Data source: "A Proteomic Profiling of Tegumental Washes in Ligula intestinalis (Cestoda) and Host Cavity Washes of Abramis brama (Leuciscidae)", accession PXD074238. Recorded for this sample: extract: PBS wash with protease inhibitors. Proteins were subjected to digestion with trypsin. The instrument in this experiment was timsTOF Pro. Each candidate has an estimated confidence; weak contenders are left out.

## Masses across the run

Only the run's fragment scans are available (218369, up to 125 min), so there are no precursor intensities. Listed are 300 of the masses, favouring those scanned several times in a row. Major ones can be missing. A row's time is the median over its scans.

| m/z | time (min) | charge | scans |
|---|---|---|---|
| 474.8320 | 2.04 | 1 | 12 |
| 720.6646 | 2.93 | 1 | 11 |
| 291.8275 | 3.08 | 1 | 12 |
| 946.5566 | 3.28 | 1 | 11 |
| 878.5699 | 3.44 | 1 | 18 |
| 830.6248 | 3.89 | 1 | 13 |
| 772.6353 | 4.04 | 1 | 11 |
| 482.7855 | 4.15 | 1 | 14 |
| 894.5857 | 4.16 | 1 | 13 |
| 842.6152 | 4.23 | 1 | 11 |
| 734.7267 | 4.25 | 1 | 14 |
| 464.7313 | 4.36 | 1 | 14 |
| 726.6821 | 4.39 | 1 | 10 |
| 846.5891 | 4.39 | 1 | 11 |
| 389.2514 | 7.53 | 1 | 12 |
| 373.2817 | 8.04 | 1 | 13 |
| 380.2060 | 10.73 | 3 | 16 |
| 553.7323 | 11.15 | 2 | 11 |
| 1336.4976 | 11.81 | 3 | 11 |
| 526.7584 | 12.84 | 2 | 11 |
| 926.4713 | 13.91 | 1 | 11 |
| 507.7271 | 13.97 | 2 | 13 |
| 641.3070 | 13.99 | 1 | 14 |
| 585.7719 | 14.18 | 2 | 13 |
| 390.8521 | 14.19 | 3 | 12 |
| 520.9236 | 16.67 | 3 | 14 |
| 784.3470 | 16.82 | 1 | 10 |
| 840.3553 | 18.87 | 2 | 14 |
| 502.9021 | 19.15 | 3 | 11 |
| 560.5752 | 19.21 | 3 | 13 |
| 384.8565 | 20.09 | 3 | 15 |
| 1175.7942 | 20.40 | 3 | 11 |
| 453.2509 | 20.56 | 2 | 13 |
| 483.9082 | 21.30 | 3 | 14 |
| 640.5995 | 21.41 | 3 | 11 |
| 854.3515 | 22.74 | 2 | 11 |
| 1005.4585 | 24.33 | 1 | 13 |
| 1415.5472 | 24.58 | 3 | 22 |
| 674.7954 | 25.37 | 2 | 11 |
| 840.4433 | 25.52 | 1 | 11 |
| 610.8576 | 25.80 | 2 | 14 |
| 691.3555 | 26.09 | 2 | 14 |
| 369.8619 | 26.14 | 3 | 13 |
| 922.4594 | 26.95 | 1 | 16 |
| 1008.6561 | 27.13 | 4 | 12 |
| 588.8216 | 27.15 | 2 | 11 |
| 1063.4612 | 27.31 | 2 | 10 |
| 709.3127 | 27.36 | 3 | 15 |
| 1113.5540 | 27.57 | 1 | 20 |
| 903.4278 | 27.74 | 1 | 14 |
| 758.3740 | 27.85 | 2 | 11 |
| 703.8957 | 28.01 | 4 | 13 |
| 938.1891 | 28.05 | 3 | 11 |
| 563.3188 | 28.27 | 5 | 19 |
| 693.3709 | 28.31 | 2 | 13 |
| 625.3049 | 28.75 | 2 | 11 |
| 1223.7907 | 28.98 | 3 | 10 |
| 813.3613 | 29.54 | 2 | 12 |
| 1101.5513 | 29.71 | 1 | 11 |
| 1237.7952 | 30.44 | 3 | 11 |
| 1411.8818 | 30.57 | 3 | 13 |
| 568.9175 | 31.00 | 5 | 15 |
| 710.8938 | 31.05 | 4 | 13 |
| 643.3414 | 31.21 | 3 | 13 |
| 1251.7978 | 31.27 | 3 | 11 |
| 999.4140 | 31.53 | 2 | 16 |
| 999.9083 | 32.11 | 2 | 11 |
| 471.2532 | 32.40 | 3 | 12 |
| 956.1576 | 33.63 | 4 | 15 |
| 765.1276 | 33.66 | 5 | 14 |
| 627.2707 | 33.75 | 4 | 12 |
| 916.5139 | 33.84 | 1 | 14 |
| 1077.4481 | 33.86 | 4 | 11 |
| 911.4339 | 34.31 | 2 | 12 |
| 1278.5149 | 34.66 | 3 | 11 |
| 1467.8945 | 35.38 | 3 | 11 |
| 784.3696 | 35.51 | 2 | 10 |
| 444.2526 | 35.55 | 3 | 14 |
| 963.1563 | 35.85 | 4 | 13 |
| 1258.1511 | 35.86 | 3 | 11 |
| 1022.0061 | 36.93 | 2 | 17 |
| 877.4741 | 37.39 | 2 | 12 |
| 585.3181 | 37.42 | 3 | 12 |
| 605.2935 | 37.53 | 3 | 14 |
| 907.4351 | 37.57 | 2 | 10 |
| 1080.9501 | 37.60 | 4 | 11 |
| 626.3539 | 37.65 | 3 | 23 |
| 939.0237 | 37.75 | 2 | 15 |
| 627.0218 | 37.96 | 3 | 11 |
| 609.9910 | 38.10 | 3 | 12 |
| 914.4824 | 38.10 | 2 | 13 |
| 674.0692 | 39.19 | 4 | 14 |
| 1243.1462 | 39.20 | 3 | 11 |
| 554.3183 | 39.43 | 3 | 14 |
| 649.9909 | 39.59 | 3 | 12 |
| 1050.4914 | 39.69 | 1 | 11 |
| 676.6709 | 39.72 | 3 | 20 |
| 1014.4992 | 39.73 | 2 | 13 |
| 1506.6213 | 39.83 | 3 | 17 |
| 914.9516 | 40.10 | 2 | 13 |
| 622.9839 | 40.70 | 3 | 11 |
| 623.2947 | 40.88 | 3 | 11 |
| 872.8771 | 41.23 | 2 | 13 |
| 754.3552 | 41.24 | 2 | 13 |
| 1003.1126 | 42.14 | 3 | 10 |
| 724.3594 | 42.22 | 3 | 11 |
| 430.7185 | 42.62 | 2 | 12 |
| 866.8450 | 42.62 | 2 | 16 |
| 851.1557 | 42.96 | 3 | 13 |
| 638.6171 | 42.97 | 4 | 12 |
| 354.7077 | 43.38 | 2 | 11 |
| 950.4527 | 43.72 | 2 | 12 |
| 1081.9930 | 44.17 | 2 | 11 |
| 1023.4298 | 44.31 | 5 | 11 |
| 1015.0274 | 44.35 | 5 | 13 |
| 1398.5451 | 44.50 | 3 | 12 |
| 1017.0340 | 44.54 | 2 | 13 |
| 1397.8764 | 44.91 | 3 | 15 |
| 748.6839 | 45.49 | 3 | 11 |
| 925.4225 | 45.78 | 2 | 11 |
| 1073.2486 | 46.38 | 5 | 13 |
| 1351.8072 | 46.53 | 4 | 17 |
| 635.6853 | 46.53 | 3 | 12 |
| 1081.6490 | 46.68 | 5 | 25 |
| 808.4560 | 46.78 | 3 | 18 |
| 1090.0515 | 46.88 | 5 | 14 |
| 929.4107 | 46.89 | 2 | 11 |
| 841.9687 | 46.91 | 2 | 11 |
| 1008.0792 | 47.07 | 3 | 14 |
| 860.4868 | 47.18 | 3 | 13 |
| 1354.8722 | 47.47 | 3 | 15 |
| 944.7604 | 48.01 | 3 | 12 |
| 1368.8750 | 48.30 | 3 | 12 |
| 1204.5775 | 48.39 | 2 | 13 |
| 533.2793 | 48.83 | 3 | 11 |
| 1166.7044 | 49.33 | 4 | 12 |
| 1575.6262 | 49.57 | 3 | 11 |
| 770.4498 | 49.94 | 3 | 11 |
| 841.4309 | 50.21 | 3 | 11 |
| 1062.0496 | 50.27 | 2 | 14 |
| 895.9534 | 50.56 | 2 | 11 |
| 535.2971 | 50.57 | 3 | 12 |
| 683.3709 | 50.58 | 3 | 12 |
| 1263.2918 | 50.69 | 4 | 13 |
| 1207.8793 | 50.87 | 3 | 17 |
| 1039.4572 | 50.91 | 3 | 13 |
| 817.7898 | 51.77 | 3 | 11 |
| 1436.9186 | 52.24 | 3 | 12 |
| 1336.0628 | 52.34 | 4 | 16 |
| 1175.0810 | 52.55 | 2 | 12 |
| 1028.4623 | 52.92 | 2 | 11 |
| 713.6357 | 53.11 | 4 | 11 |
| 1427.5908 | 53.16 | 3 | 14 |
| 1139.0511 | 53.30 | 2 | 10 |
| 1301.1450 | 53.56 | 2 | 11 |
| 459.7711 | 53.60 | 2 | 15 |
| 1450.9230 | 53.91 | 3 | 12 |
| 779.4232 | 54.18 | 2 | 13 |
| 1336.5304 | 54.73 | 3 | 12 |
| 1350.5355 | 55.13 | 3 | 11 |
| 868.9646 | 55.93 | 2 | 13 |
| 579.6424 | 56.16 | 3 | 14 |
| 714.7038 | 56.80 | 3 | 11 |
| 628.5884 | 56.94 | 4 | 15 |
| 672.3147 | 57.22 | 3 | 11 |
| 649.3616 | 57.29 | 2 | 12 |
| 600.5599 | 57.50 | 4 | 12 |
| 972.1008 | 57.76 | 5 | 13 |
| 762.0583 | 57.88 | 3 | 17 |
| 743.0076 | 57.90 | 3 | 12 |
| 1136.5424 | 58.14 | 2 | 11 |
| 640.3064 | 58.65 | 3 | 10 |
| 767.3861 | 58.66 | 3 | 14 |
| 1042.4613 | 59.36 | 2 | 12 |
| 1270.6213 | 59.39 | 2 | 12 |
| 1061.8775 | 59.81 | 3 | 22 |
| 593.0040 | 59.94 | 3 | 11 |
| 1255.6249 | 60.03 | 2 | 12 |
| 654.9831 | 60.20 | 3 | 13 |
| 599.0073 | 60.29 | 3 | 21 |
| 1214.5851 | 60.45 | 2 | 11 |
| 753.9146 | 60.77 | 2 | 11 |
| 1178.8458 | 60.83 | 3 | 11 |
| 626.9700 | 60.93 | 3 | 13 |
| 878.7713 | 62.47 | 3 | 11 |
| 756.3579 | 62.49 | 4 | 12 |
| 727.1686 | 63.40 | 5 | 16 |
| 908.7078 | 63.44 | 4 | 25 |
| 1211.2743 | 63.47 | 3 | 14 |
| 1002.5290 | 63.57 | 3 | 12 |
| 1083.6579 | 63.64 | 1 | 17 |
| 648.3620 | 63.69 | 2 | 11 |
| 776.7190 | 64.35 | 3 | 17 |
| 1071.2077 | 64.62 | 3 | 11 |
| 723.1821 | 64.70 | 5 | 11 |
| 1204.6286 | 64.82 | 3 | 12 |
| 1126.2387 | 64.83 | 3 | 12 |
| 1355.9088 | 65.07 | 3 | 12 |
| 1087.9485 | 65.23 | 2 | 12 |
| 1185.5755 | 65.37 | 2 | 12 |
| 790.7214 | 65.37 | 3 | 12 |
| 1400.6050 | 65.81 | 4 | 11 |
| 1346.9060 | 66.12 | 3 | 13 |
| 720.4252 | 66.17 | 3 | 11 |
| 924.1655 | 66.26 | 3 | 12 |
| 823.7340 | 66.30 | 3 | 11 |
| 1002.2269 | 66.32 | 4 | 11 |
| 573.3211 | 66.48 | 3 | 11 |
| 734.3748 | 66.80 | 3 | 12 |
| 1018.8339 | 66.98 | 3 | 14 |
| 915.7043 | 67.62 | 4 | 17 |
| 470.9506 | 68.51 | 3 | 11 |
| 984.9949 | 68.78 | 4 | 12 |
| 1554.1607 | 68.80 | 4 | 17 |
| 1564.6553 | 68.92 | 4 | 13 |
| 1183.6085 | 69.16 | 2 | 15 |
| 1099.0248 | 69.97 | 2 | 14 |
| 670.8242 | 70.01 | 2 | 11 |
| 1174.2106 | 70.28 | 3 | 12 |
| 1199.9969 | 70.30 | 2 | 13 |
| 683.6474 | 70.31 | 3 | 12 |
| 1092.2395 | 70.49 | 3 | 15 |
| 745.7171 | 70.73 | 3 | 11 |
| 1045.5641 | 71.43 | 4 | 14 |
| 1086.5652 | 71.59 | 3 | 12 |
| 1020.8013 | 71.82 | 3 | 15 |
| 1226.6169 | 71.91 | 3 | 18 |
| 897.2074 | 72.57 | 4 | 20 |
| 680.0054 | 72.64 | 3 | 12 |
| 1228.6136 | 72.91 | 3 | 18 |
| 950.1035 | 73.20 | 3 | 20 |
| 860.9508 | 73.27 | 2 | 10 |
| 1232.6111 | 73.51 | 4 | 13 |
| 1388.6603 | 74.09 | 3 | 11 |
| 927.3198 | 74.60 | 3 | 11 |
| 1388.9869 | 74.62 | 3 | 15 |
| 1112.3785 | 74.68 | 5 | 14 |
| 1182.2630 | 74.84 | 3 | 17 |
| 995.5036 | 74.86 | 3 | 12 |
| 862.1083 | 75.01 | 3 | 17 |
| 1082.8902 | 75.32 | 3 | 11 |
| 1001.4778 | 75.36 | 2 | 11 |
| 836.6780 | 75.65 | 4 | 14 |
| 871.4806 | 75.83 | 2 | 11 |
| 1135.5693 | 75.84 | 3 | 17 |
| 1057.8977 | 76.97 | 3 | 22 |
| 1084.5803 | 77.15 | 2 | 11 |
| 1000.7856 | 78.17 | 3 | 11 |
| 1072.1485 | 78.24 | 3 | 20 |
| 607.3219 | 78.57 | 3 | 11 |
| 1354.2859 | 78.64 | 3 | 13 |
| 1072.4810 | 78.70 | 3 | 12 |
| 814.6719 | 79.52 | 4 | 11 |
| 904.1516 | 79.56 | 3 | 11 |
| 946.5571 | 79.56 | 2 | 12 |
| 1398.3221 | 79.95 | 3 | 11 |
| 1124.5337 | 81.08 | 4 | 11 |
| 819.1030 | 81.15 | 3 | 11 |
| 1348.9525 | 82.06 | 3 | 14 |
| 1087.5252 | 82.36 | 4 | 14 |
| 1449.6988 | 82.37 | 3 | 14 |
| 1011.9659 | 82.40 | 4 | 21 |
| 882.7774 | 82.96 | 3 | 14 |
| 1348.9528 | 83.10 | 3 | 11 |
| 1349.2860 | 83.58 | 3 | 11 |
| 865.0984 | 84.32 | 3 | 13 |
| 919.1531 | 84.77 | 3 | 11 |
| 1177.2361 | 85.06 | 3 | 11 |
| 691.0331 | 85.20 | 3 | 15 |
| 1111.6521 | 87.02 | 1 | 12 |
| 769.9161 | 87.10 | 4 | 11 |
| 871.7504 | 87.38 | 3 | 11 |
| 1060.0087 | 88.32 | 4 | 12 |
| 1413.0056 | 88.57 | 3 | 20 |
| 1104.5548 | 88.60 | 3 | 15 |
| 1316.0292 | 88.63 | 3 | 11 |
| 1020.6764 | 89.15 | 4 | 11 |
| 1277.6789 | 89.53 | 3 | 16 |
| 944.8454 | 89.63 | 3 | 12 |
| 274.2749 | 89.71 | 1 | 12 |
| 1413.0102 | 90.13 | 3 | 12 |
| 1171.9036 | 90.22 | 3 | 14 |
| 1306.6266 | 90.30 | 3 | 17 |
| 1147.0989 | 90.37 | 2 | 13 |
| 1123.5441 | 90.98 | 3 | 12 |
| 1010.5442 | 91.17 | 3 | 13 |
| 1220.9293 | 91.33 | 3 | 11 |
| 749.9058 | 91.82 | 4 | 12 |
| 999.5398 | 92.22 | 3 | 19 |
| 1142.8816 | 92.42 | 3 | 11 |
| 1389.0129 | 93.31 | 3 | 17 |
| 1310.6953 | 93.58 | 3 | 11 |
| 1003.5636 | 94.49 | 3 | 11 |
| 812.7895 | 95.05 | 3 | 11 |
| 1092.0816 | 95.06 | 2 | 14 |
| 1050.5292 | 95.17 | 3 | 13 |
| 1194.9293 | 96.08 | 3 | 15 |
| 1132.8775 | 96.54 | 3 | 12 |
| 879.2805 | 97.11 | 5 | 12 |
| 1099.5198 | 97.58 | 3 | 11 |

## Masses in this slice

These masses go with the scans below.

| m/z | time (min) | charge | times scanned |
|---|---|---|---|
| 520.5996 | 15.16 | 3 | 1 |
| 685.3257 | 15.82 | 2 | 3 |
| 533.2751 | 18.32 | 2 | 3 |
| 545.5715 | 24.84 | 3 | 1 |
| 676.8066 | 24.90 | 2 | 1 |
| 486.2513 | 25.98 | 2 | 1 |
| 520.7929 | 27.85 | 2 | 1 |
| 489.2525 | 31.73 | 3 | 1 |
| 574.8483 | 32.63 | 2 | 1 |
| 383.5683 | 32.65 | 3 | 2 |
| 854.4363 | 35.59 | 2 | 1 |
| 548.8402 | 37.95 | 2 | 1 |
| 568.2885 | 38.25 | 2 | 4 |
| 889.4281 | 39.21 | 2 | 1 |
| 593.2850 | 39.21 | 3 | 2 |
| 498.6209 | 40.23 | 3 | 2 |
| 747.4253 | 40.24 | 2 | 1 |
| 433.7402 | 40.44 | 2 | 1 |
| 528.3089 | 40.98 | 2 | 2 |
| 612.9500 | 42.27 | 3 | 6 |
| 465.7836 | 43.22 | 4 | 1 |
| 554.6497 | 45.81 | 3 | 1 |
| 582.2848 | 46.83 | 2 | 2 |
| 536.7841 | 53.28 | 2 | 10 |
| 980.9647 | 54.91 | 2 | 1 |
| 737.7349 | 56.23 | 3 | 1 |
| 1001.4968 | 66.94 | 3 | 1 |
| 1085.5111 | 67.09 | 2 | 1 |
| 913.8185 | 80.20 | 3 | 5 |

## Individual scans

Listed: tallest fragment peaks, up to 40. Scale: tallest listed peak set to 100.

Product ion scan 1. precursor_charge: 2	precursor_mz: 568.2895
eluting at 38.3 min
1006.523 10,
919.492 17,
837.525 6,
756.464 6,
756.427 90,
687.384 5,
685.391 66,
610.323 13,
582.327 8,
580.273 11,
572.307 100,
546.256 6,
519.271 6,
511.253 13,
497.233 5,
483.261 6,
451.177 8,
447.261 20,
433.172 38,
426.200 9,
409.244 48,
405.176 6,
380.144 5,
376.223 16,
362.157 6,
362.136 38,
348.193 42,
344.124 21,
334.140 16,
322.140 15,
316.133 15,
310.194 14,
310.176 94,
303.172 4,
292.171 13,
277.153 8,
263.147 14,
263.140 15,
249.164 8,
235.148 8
Plausible peptides:
1. ESYAIYVYK [0.99]
Ion assignments:
  263.140 internal YV
  277.153 internal IY
  310.176 y2
  322.140 internal SYA
  348.193 internal YAI
  362.136 b3-H2O
  376.223 internal IYV
  380.144 b3
  409.244 y3
  426.200 internal YVY
  433.172 b4-H2O
  447.261 internal AIYV
  451.177 b4
  511.253 internal YAIY
  546.256 b5-H2O
  572.307 y4
  685.391 y5
  756.427 y6
  919.492 y7
  1006.523 y8

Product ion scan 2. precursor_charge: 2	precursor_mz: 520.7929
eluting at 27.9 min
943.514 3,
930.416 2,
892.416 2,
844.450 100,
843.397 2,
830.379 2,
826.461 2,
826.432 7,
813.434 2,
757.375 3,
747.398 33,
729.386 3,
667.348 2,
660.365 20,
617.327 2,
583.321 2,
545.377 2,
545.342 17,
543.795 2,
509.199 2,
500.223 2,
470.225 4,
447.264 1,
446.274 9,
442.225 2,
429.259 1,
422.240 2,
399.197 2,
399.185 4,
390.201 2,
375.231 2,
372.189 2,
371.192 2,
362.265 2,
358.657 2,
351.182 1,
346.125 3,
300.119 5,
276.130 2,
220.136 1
Plausible peptides:
1. PVPSDVAISR [0.99]
Ion assignments:
  300.119 internal PSD
  375.231 y3
  399.185 internal VPSD
  446.274 y4
  470.225 internal PSDVA
  545.342 y5
  660.365 y6
  729.386 y7-H2O
  747.398 y7
  826.432 y8-H2O
  844.450 y8
  943.514 y9

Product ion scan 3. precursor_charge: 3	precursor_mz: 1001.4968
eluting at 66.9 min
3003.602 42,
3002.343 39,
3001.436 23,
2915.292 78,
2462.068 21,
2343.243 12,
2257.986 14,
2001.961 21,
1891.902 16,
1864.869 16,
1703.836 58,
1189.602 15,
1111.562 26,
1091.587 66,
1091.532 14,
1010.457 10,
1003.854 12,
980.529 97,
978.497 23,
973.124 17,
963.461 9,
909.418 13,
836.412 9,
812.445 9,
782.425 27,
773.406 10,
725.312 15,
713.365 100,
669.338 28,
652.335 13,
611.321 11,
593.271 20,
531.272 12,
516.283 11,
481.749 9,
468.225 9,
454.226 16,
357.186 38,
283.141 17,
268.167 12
Plausible peptides:
1. AMPANAIINQFQPAGGYFMPAVPQAQNR [0.90]
Ion assignments:
  268.167 internal PAV
  283.141 internal PAN
  357.186 y6++
  593.271 internal PAGGYF
  669.338 b7
  713.365 y6
  782.425 b8
  812.445 y7
  980.529 y9
  1111.562 y10
  1703.836 y16
  1891.902 b18

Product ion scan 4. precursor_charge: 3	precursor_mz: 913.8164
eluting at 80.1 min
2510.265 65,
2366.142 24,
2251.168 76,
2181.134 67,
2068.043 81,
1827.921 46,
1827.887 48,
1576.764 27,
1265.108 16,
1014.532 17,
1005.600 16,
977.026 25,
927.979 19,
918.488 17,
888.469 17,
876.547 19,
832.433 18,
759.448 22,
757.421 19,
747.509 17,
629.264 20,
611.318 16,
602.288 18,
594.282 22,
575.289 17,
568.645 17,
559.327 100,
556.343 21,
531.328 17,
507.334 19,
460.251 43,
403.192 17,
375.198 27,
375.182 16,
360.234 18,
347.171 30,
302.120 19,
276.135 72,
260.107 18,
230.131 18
Plausible peptides:
1. LVFKALDVDASGFIEEEELKFVLK [0.90]
Ion assignments:
  360.234 b3
  747.509 y6
  876.547 y7
  918.488 y16-H2O++
  977.026 y17++
  1005.600 y8
  2068.043 y18
  2181.134 y19
  2510.265 y22-NH3

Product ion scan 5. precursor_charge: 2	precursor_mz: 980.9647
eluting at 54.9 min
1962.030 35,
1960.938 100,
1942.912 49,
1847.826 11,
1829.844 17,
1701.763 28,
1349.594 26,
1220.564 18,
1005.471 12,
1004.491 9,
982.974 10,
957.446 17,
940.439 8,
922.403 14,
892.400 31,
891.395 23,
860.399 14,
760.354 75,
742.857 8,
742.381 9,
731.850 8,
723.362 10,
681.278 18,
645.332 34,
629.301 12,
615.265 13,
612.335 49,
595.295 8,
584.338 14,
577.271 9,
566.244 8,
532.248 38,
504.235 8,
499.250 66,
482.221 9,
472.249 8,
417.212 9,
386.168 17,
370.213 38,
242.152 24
Plausible peptides:
1. LQQELEDTLMDLDNQR [0.99]
Ion assignments:
  242.152 b2
  370.213 b3
  386.168 internal QQE
  482.221 b4-NH3
  499.250 b4
  532.248 y4
  584.338 a5
  612.335 b5
  645.332 y5
  723.362 b6-H2O
  731.850 y12++
  760.354 y6
  860.399 y14++
  891.395 y7
  940.439 b8-NH3
  957.446 b8
  1004.491 y8
  1220.564 y10
  1349.594 y11
  1701.763 y14-H2O
  1829.844 y15-H2O
  1847.826 y15
  1960.938 prec

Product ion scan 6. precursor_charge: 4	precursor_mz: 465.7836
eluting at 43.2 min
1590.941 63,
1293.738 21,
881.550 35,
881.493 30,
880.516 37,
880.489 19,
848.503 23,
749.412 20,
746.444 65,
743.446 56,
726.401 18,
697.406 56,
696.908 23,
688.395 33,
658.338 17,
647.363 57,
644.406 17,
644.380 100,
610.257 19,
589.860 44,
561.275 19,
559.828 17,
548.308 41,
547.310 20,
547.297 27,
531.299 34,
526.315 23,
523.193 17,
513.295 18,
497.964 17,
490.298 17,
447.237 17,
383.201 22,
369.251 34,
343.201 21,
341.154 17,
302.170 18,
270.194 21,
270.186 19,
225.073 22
Plausible peptides:
1. VGLVVVDKAVHVLNKNR [0.99]
Ion assignments:
  270.186 b3
  343.201 internal VDK
  369.251 b4
  490.298 y8++
  497.964 y13+++
  531.299 y4
  589.860 y10++
  644.380 y5
  647.363 y11++
  688.395 y12-NH3++
  696.908 y12++
  743.446 y6
  746.444 y13++
  880.516 y7
  881.550 b9
  1293.738 y11
  1590.941 y14

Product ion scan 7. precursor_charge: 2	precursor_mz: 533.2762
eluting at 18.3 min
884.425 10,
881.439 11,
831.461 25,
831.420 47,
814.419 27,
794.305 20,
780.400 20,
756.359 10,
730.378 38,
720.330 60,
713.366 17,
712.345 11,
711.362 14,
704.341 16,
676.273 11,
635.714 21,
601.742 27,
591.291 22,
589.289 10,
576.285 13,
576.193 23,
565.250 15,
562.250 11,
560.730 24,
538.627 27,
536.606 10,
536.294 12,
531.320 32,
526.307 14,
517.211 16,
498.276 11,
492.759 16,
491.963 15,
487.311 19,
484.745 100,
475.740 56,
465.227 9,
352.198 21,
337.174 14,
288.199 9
Plausible peptides: no peptide assigned

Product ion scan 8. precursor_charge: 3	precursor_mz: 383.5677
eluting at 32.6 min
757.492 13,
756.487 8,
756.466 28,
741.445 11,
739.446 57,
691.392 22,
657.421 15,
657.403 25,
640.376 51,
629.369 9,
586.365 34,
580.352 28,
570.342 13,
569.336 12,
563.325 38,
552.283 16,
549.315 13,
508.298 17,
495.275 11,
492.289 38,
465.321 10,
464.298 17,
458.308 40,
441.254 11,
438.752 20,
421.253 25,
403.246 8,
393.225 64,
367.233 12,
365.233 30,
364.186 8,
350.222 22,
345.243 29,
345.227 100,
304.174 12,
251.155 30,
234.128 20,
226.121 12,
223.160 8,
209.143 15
Plausible peptides:
1. AALHVAQIVAR [0.99]
Ion assignments:
  345.227 y3
  393.225 b4
  421.253 internal ALHV
  438.752 y8-NH3++
  458.308 y4
  464.298 a5
  492.289 b5
  563.325 b6
  569.336 y5-NH3
  586.365 y5
  640.376 y6-NH3
  657.403 y6
  691.392 b7
  739.446 y7-NH3
  756.466 y7

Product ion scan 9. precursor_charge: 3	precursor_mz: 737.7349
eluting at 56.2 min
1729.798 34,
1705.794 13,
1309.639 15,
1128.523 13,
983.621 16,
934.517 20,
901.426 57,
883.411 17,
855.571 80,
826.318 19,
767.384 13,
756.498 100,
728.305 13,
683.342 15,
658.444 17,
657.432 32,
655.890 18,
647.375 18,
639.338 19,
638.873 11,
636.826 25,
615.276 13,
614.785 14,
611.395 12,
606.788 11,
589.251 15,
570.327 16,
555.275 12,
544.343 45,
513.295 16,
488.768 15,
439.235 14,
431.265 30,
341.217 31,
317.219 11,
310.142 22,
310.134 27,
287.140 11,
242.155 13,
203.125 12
Plausible peptides:
1. LGAASLGSEDPETQVVLINAVK [0.90]
Ion assignments:
  317.219 y3
  341.217 internal LIN
  431.265 y4
  544.343 y5
  555.275 internal PETQV
  570.327 b7
  639.338 b8-H2O
  647.375 y12-NH3++
  655.890 y12++
  657.432 y6
  756.498 y7
  855.571 y8
  883.411 b10-H2O
  901.426 b10
  983.621 y9

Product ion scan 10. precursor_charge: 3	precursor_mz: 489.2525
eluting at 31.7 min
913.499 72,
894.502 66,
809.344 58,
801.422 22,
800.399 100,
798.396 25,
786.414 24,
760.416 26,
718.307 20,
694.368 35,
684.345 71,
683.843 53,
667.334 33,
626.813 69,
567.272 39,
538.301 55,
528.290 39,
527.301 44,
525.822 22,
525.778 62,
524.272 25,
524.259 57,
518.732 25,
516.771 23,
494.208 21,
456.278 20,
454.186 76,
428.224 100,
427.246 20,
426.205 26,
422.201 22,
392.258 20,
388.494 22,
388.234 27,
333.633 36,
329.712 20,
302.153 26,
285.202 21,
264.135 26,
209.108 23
Plausible peptides:
1. VNMAHLC(+57.02)IVGSHK [0.99]
Ion assignments:
  428.224 y4
  454.186 internal NMAH
  516.771 y9-H2O++
  525.778 y9++
  527.301 y5
  626.813 y11++
  683.843 y12++
  684.345 y12++ 13C
  800.399 y7
  809.344 b7-NH3
  913.499 y8

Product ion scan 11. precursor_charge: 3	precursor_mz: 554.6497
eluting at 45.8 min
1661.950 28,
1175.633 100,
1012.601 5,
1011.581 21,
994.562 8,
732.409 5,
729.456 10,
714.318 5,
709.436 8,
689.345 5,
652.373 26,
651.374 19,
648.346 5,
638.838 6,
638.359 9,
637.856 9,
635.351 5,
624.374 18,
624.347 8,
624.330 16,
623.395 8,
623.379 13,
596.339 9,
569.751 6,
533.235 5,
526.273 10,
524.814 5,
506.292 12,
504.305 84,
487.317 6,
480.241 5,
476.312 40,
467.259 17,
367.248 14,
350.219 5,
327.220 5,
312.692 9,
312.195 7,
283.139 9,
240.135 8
Plausible peptides:
1. RIPHFPANLEVLQK [0.90]
Ion assignments:
  283.139 internal PAN
  350.219 b3-NH3
  367.248 b3
  467.259 b8++
  476.312 a4
  487.317 y4
  504.305 b4
  506.292 y9++
  623.379 a5
  637.856 b11++
  638.359 b11++ 13C
  648.346 y11++
  651.374 b5
  729.456 y6
  994.562 y9-NH3
  1011.581 y9
  1175.633 b10
  1661.950 prec

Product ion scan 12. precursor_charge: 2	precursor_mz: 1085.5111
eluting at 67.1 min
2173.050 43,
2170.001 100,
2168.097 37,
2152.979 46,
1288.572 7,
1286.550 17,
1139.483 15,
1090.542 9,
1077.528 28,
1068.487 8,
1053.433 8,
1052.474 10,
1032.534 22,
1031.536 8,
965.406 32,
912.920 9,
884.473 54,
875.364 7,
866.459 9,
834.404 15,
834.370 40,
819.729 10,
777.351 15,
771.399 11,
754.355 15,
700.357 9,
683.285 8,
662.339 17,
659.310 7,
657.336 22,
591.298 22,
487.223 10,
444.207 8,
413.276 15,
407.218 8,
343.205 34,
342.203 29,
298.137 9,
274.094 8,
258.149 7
Plausible peptides:
1. ILDVTDNIFSSMGDAGEMVR [0.99]
Ion assignments:
  342.203 b3
  444.207 internal TDNI
  591.298 y5
  657.336 b6
  662.339 y6
  754.355 b7-NH3
  771.399 b7
  777.351 y7
  834.370 y8
  866.459 b8-H2O
  884.473 b8
  965.406 y9
  1031.536 b9
  1139.483 y11
  1286.550 y12

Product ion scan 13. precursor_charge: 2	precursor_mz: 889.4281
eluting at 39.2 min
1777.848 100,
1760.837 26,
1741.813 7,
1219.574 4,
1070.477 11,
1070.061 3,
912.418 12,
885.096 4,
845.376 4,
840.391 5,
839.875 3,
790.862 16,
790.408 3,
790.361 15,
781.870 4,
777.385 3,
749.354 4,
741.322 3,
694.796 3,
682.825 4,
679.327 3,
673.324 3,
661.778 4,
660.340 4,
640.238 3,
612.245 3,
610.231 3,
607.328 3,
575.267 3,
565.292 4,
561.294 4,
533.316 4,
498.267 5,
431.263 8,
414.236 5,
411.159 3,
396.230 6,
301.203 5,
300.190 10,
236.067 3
Plausible peptides:
1. VVTNFFSAHDNDGNLK [0.99]
Ion assignments:
  300.190 b3
  396.230 b4-H2O
  414.236 b4
  431.263 y4
  561.294 b5
  660.340 y6
  682.825 y12++
  777.385 b7-H2O
  790.361 y14++
  790.862 y14++ 13C
  912.418 y8
  1070.477 y10
  1777.848 prec

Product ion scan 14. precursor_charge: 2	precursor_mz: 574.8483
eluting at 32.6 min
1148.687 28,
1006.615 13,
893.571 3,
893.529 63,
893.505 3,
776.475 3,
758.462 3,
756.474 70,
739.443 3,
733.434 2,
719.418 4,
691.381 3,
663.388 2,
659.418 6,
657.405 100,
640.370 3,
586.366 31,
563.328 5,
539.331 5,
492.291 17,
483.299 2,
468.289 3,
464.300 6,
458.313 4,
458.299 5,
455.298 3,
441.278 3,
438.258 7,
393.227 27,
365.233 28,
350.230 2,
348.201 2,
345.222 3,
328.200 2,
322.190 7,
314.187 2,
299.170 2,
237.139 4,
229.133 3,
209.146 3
The same neutral mass as scan 8, in a different charge state and at about the same time. Shared peaks include scan 8's b5, b6, b7, y3, y4, y5, y6 and y7.
Plausible peptides:
1. AALHVAQIVAR [0.99]
Ion assignments:
  229.133 y2-NH3
  299.170 internal VAQ
  328.200 y3-NH3
  345.222 y3
  393.227 b4
  441.278 y4-NH3
  458.313 y4
  464.300 a5
  492.291 b5
  539.331 y10++
  563.328 b6
  586.366 y5
  640.370 y6-NH3
  657.405 y6
  663.388 a7
  691.381 b7
  739.443 y7-NH3
  756.474 y7
  893.529 y8
  1006.615 y9
  1148.687 prec

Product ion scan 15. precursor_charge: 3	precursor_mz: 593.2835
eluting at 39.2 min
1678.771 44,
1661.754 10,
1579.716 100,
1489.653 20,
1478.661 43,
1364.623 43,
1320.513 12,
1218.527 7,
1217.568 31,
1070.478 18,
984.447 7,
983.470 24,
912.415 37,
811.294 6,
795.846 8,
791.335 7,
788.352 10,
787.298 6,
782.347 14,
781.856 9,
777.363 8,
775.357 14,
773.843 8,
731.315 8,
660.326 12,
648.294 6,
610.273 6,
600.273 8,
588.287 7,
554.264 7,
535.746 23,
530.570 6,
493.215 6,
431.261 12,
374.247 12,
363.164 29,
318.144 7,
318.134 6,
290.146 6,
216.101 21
Same neutral mass as scan 13, in a different charge state and at about the same time. Shared peaks include that scan's y4, y6, y8 and y10.
Plausible peptides:
1. VVTNFFSAHDNDGNLK [0.99]
Ion assignments:
  363.164 internal TNF
  431.261 y4
  535.746 y10++
  600.273 y11-H2O++
  660.326 y6
  731.315 y13-NH3++
  775.357 y7
  781.856 y14-NH3++
  912.415 y8
  1070.478 y10
  1217.568 y11
  1364.623 y12
  1478.661 y13
  1579.716 y14
  1661.754 y15-NH3
  1678.771 y15

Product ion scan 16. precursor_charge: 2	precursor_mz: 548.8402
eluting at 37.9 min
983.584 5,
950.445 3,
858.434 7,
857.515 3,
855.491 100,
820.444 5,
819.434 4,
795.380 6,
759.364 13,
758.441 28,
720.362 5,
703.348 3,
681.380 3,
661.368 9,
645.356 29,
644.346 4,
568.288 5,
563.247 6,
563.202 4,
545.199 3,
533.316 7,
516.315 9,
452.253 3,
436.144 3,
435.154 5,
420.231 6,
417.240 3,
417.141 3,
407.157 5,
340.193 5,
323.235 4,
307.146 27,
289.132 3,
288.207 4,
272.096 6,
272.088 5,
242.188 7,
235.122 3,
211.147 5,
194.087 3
Plausible peptides: unidentified

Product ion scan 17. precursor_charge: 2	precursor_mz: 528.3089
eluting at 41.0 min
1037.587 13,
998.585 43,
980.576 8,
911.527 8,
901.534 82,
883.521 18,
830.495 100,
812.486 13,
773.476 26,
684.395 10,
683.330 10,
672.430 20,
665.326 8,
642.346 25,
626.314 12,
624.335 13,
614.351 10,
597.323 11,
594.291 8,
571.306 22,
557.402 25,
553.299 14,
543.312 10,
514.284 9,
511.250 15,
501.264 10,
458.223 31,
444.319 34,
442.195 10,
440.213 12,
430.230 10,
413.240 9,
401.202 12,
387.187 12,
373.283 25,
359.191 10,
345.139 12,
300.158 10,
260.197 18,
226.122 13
Plausible peptides:
1. GPAGTDIALLK [0.99]
Ion assignments:
  226.122 b3
  260.197 y2
  300.158 internal DIA
  345.139 internal AGTD
  373.283 y3
  387.187 internal GTDI
  401.202 internal TDIA
  413.240 internal DIAL
  442.195 internal PAGTD
  444.319 y4
  557.402 y5
  594.291 b7-H2O
  665.326 b8-H2O
  672.430 y6
  683.330 b8
  773.476 y7
  812.486 y8-H2O
  830.495 y8
  883.521 y9-H2O
  901.534 y9
  980.576 y10-H2O
  998.585 y10

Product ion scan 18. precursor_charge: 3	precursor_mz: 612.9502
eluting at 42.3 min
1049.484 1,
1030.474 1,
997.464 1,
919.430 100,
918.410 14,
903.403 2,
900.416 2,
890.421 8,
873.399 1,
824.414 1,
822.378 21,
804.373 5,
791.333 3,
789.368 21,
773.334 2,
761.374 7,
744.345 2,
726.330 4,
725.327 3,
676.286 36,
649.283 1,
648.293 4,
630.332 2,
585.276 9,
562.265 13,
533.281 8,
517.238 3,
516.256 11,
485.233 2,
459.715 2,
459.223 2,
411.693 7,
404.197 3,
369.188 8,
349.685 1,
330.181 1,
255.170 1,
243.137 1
Plausible peptides: none found

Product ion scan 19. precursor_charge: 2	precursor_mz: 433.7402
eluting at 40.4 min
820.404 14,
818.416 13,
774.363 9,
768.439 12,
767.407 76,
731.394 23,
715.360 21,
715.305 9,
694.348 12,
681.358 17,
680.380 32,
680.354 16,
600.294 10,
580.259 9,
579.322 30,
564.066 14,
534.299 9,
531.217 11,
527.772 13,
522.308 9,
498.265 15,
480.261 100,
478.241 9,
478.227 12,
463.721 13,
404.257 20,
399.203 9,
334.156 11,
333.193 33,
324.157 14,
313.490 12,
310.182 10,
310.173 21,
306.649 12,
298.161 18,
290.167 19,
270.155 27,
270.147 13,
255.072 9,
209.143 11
Plausible peptides:
1. VSTVFWK [0.85]
2. another sequence or form [0.15]
Ion assignments:
  270.147 b3-H2O
  290.167 y4++
  333.193 y2
  334.156 internal FW
  480.261 y3
  534.299 b5
  579.322 y4
  680.380 y5
  767.407 y6

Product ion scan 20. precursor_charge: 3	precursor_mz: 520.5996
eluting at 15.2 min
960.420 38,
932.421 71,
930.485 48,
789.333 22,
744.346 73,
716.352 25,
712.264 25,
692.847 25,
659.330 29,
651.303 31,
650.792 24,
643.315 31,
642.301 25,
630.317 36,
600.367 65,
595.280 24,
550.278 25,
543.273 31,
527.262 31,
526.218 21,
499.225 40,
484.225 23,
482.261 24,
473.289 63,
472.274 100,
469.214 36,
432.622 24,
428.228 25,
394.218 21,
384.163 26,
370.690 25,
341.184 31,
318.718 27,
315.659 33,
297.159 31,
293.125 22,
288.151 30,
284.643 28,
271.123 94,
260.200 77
Plausible peptides:
1. MR(+14.02)P(+15.99)GASGGSEKPDLK [0.30]
2. M(+15.99)R(+14.02)PGASGGSEKPDLK [0.10]
3. another sequence or form [0.60]
Too few site-determining ions to place the modification firmly.
Ion assignments, assuming the first:
  260.200 y2
  315.659 b6++
  341.184 internal KPD
  428.228 y8-H2O++
  472.274 y4
  543.273 b5
  600.367 y5
  642.301 b13-NH3++
  650.792 b13++
  716.352 a8
  744.346 b8
  930.485 y9
  932.421 a10
  960.420 b10

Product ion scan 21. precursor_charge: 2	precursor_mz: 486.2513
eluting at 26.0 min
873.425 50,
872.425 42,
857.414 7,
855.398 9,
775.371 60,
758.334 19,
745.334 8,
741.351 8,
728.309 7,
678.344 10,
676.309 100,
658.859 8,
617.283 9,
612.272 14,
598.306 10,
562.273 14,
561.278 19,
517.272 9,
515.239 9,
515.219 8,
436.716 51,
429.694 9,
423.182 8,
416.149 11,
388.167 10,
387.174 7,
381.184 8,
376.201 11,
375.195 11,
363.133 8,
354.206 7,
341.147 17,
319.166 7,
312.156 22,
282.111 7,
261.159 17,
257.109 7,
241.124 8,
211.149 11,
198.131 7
Plausible peptides:
1. VPVDWNNK [0.99]
Ion assignments:
  261.159 y2
  312.156 internal PVD
  375.195 y3
  436.716 y7++
  561.278 y4
  676.309 y5
  775.371 y6
  855.398 y7-NH3
  872.425 y7

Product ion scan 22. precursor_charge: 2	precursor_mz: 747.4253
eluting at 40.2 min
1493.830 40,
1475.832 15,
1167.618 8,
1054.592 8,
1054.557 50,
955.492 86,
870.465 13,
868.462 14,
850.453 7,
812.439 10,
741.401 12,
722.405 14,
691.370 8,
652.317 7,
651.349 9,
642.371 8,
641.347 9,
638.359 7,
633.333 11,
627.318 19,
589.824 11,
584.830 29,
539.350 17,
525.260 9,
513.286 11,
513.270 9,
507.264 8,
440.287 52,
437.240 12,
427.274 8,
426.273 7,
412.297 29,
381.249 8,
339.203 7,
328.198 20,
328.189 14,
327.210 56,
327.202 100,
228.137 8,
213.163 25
Plausible peptides:
1. IVNIVSGALNHAASK [0.99]
Ion assignments:
  213.163 b2
  327.202 b3
  426.273 internal VNIV
  440.287 b4
  539.350 b5
  627.318 y6
  641.347 y13++
  850.453 y9-H2O
  868.462 y9
  955.492 y10
  1054.557 y11
  1493.830 prec

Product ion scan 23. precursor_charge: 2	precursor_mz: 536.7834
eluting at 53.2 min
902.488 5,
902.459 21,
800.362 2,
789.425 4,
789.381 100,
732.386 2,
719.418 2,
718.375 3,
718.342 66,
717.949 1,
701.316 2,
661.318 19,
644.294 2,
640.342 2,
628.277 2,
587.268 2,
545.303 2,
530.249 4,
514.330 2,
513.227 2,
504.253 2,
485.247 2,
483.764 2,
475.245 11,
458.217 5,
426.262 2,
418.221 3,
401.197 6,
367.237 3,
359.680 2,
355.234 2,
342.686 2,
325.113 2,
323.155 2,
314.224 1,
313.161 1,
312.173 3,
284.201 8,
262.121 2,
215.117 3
Plausible peptides: no peptide assigned

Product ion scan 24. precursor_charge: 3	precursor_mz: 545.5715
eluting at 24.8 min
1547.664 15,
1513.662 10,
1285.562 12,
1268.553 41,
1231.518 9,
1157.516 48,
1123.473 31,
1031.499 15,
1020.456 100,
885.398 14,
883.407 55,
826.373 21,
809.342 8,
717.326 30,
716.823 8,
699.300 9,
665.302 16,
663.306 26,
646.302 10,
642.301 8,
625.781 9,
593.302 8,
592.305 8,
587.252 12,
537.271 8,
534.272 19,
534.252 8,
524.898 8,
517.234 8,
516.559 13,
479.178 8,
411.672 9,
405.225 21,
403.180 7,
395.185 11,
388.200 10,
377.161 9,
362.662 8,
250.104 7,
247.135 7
Plausible peptides:
1. SDFQHHGYEEMVR [0.99]
Ion assignments:
  388.200 y3-NH3
  403.180 internal QHH
  405.225 y3
  479.178 internal GYEE
  516.559 y12+++
  517.234 y4-NH3
  534.272 y4
  663.306 y5
  716.823 y11++
  809.342 b7
  826.373 y6
  883.407 y7
  1020.456 y8
  1157.516 y9
  1268.553 y10-NH3
  1285.562 y10
  1547.664 y12

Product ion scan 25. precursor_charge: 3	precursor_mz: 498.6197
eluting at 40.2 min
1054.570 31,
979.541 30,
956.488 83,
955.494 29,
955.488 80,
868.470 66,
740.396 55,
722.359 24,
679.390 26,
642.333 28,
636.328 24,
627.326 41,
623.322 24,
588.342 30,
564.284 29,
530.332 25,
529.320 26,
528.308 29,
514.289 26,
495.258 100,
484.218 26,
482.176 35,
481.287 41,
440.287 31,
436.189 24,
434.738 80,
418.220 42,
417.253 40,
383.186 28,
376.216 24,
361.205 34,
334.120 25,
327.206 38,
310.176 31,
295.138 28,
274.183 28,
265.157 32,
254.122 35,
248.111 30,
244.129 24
Same neutral mass as scan 22, in a different charge state and at about the same time. Recurring here: that scan's b3, b4, y6, y9, y10 and y11.
Plausible peptides:
1. IVNIVSGALNHAASK [0.99]
Ion assignments:
  244.129 internal VSG
  310.176 b3-NH3
  327.206 b3
  376.216 y4
  434.738 y9++
  440.287 b4
  495.258 y5-H2O
  627.326 y6
  740.396 y7
  868.470 y9
  955.494 y10
  1054.570 y11

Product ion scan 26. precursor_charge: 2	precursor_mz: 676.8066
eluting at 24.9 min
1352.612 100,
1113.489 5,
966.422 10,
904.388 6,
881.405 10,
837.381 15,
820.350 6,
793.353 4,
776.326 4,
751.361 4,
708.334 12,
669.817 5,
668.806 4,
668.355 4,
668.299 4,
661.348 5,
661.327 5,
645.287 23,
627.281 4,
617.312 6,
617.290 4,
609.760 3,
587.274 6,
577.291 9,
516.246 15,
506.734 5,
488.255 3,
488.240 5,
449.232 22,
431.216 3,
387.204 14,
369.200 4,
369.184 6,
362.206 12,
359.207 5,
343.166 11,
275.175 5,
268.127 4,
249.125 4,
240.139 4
Plausible peptides:
1. (-17.03)-QKFEEMQSSAGK [0.99]
Ion assignments:
  240.139 b2
  275.175 y3
  359.207 a3
  362.206 y4
  387.204 b3
  431.216 y5-H2O
  449.232 y5
  516.246 b4
  577.291 y6
  617.290 a5
  627.281 b5-H2O
  645.287 b5
  668.299 prec-NH3++
  668.806 prec-NH3++ 13C
  708.334 y7
  776.326 b6
  820.350 y8-NH3
  837.381 y8
  904.388 b7
  966.422 y9
  1113.489 y10
  1352.612 prec

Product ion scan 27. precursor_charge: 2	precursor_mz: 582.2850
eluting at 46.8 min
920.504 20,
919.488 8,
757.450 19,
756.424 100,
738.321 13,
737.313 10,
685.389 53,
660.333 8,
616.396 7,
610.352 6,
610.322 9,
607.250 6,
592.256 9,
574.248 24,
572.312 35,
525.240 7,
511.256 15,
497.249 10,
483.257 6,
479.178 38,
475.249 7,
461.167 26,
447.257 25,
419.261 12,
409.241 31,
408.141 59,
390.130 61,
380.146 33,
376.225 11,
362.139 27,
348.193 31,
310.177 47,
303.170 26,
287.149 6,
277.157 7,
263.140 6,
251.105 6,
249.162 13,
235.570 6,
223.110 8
Relative to scan 1, this peptide measures about 27.99 Da heavier. The peaks in common include scan 1's y2, y3, y4, y5, y6 and y7. Shifted by that mass: scan 1's b3 to 408.141, b4 to 479.178.
Plausible peptides:
1. (+27.99)-ESYAIYVYK [0.70]
2. ES(+27.99)YAIYVYK [0.15]
3. another sequence or form [0.15]
Too few site-determining ions to place the modification firmly.
Ion assignments, assuming the first:
  263.140 internal YV
  310.177 y2
  348.193 internal YAI
  376.225 internal IYV
  380.146 a3
  390.130 b3-H2O
  408.141 b3
  409.241 y3
  447.257 internal AIYV
  461.167 b4-H2O
  479.178 b4
  511.256 internal YAIY
  572.312 y4
  574.248 b5-H2O
  592.256 b5
  685.389 y5
  737.313 b6-H2O
  756.424 y6
  919.488 y7

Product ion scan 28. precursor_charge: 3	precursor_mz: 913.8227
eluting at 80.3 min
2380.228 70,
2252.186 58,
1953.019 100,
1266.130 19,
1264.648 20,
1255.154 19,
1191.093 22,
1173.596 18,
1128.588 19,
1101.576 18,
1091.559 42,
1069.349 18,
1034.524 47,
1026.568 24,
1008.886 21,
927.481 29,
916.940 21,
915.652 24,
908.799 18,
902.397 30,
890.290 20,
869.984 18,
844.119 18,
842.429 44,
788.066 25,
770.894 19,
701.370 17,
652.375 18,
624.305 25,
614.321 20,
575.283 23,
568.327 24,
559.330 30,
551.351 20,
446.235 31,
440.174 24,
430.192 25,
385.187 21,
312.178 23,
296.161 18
Plausible peptides:
1. LVFKALDVDASGFIEEEELKFVLK [0.60]
2. another sequence or form [0.40]
Ion assignments:
  927.481 y16++
  1034.524 y18++
  1255.154 y22-H2O++
  1953.019 y17
  2252.186 y20
  2380.228 y21

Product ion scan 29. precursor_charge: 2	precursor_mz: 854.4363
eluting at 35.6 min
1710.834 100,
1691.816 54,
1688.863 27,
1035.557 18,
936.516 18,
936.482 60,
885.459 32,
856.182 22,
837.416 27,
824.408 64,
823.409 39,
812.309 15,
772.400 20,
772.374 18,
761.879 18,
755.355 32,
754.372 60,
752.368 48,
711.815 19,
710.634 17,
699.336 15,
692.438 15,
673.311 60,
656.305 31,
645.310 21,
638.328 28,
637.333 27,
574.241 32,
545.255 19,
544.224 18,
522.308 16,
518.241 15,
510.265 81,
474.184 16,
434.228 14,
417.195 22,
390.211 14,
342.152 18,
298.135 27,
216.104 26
Plausible peptides:
1. VSETQQVLANQTSFR [0.99]
Ion assignments:
  298.135 b3-H2O
  417.195 b4
  510.265 y4
  545.255 b5
  637.333 y11-H2O++
  638.328 y5
  673.311 b6
  752.368 y6
  754.372 b7-H2O
  755.355 b7-NH3
  772.374 b7
  823.409 y7
  885.459 b8
  936.482 y8
  1035.557 y9

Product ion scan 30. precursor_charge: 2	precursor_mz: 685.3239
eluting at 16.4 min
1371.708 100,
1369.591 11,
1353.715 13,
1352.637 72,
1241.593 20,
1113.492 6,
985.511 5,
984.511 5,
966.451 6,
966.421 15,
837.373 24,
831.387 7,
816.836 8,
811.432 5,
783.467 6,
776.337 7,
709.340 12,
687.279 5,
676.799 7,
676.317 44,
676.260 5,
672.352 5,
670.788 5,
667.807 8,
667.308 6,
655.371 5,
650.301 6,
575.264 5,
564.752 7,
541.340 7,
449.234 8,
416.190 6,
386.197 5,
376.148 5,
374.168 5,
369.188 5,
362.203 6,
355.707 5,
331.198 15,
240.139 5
Relative to scan 26, this peptide measures about 17.03 Da heavier. Recurring here: that scan's y4, y5, y8, y9 and y10.
Plausible peptides:
1. QKFEEMQSSAGK [0.99]
Ion assignments:
  240.139 b2-NH3
  362.203 y4
  374.168 internal QSSA
  449.234 y5
  676.317 prec-H2O++
  676.799 prec-NH3++
  776.337 b6-NH3
  837.373 y8
  966.421 y9
  1113.492 y10
  1241.593 y11

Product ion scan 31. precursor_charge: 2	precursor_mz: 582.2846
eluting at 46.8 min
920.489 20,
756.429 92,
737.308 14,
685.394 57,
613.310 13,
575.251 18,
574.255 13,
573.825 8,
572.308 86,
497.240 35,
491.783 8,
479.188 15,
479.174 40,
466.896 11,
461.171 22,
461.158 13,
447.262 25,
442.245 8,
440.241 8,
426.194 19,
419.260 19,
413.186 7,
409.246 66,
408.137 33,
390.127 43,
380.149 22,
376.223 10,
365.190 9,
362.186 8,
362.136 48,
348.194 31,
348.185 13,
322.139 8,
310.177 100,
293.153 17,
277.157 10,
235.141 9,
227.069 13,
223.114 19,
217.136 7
Compared with scan 1, the neutral mass is about 27.99 Da heavier. Recurring here: scan 1's y2, y3, y4, y5 and y6. Moved by the same mass: that scan's b3 to 408.137, b4 to 479.174.
Plausible peptides:
1. (+27.99)-ESYAIYVYK [0.70]
2. ES(+27.99)YAIYVYK [0.15]
3. another sequence or form [0.15]
Too few site-determining ions to place the modification firmly.
Ion assignments, assuming the first:
  227.069 b2-H2O
  277.157 internal IY
  293.153 y2-NH3
  310.177 y2
  322.139 internal SYA
  348.194 internal YAI
  376.223 internal IYV
  380.149 a3
  390.127 b3-H2O
  408.137 b3
  409.246 y3
  447.262 internal AIYV
  461.171 b4-H2O
  479.174 b4
  572.308 y4
  574.255 b5-H2O
  685.394 y5
  737.308 b6-H2O
  756.429 y6

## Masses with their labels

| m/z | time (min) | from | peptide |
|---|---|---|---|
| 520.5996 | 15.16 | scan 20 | MR(+14.02)P(+15.99)GASGGSEKPDLK (only a guess) |
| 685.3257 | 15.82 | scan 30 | QKFEEMQSSAGK |
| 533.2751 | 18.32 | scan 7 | no label |
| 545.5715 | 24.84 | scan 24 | SDFQHHGYEEMVR |
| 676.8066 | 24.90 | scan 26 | (-17.03)-QKFEEMQSSAGK |
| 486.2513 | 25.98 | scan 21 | VPVDWNNK |
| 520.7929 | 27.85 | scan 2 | PVPSDVAISR |
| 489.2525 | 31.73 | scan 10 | VNMAHLC(+57.02)IVGSHK |
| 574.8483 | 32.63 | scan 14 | AALHVAQIVAR |
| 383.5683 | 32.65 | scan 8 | AALHVAQIVAR |
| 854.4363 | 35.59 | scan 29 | VSETQQVLANQTSFR |
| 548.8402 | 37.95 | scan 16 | no label |
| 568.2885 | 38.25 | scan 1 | ESYAIYVYK |
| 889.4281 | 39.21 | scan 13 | VVTNFFSAHDNDGNLK |
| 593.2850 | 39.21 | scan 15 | VVTNFFSAHDNDGNLK |
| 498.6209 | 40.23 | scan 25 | IVNIVSGALNHAASK |
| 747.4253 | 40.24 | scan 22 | IVNIVSGALNHAASK |
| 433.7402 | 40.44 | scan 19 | VSTVFWK |
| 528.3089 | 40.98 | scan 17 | GPAGTDIALLK |
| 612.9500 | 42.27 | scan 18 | no label |
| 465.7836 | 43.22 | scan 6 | VGLVVVDKAVHVLNKNR |
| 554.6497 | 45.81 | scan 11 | RIPHFPANLEVLQK |
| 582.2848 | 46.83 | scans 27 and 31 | (+27.99)-ESYAIYVYK (site uncertain) |
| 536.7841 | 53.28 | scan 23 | no label |
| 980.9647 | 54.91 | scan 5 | LQQELEDTLMDLDNQR |
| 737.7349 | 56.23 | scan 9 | LGAASLGSEDPETQVVLINAVK |
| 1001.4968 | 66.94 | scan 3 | AMPANAIINQFQPAGGYFMPAVPQAQNR |
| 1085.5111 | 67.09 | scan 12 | ILDVTDNIFSSMGDAGEMVR |
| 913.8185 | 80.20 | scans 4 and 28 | LVFKALDVDASGFIEEEELKFVLK |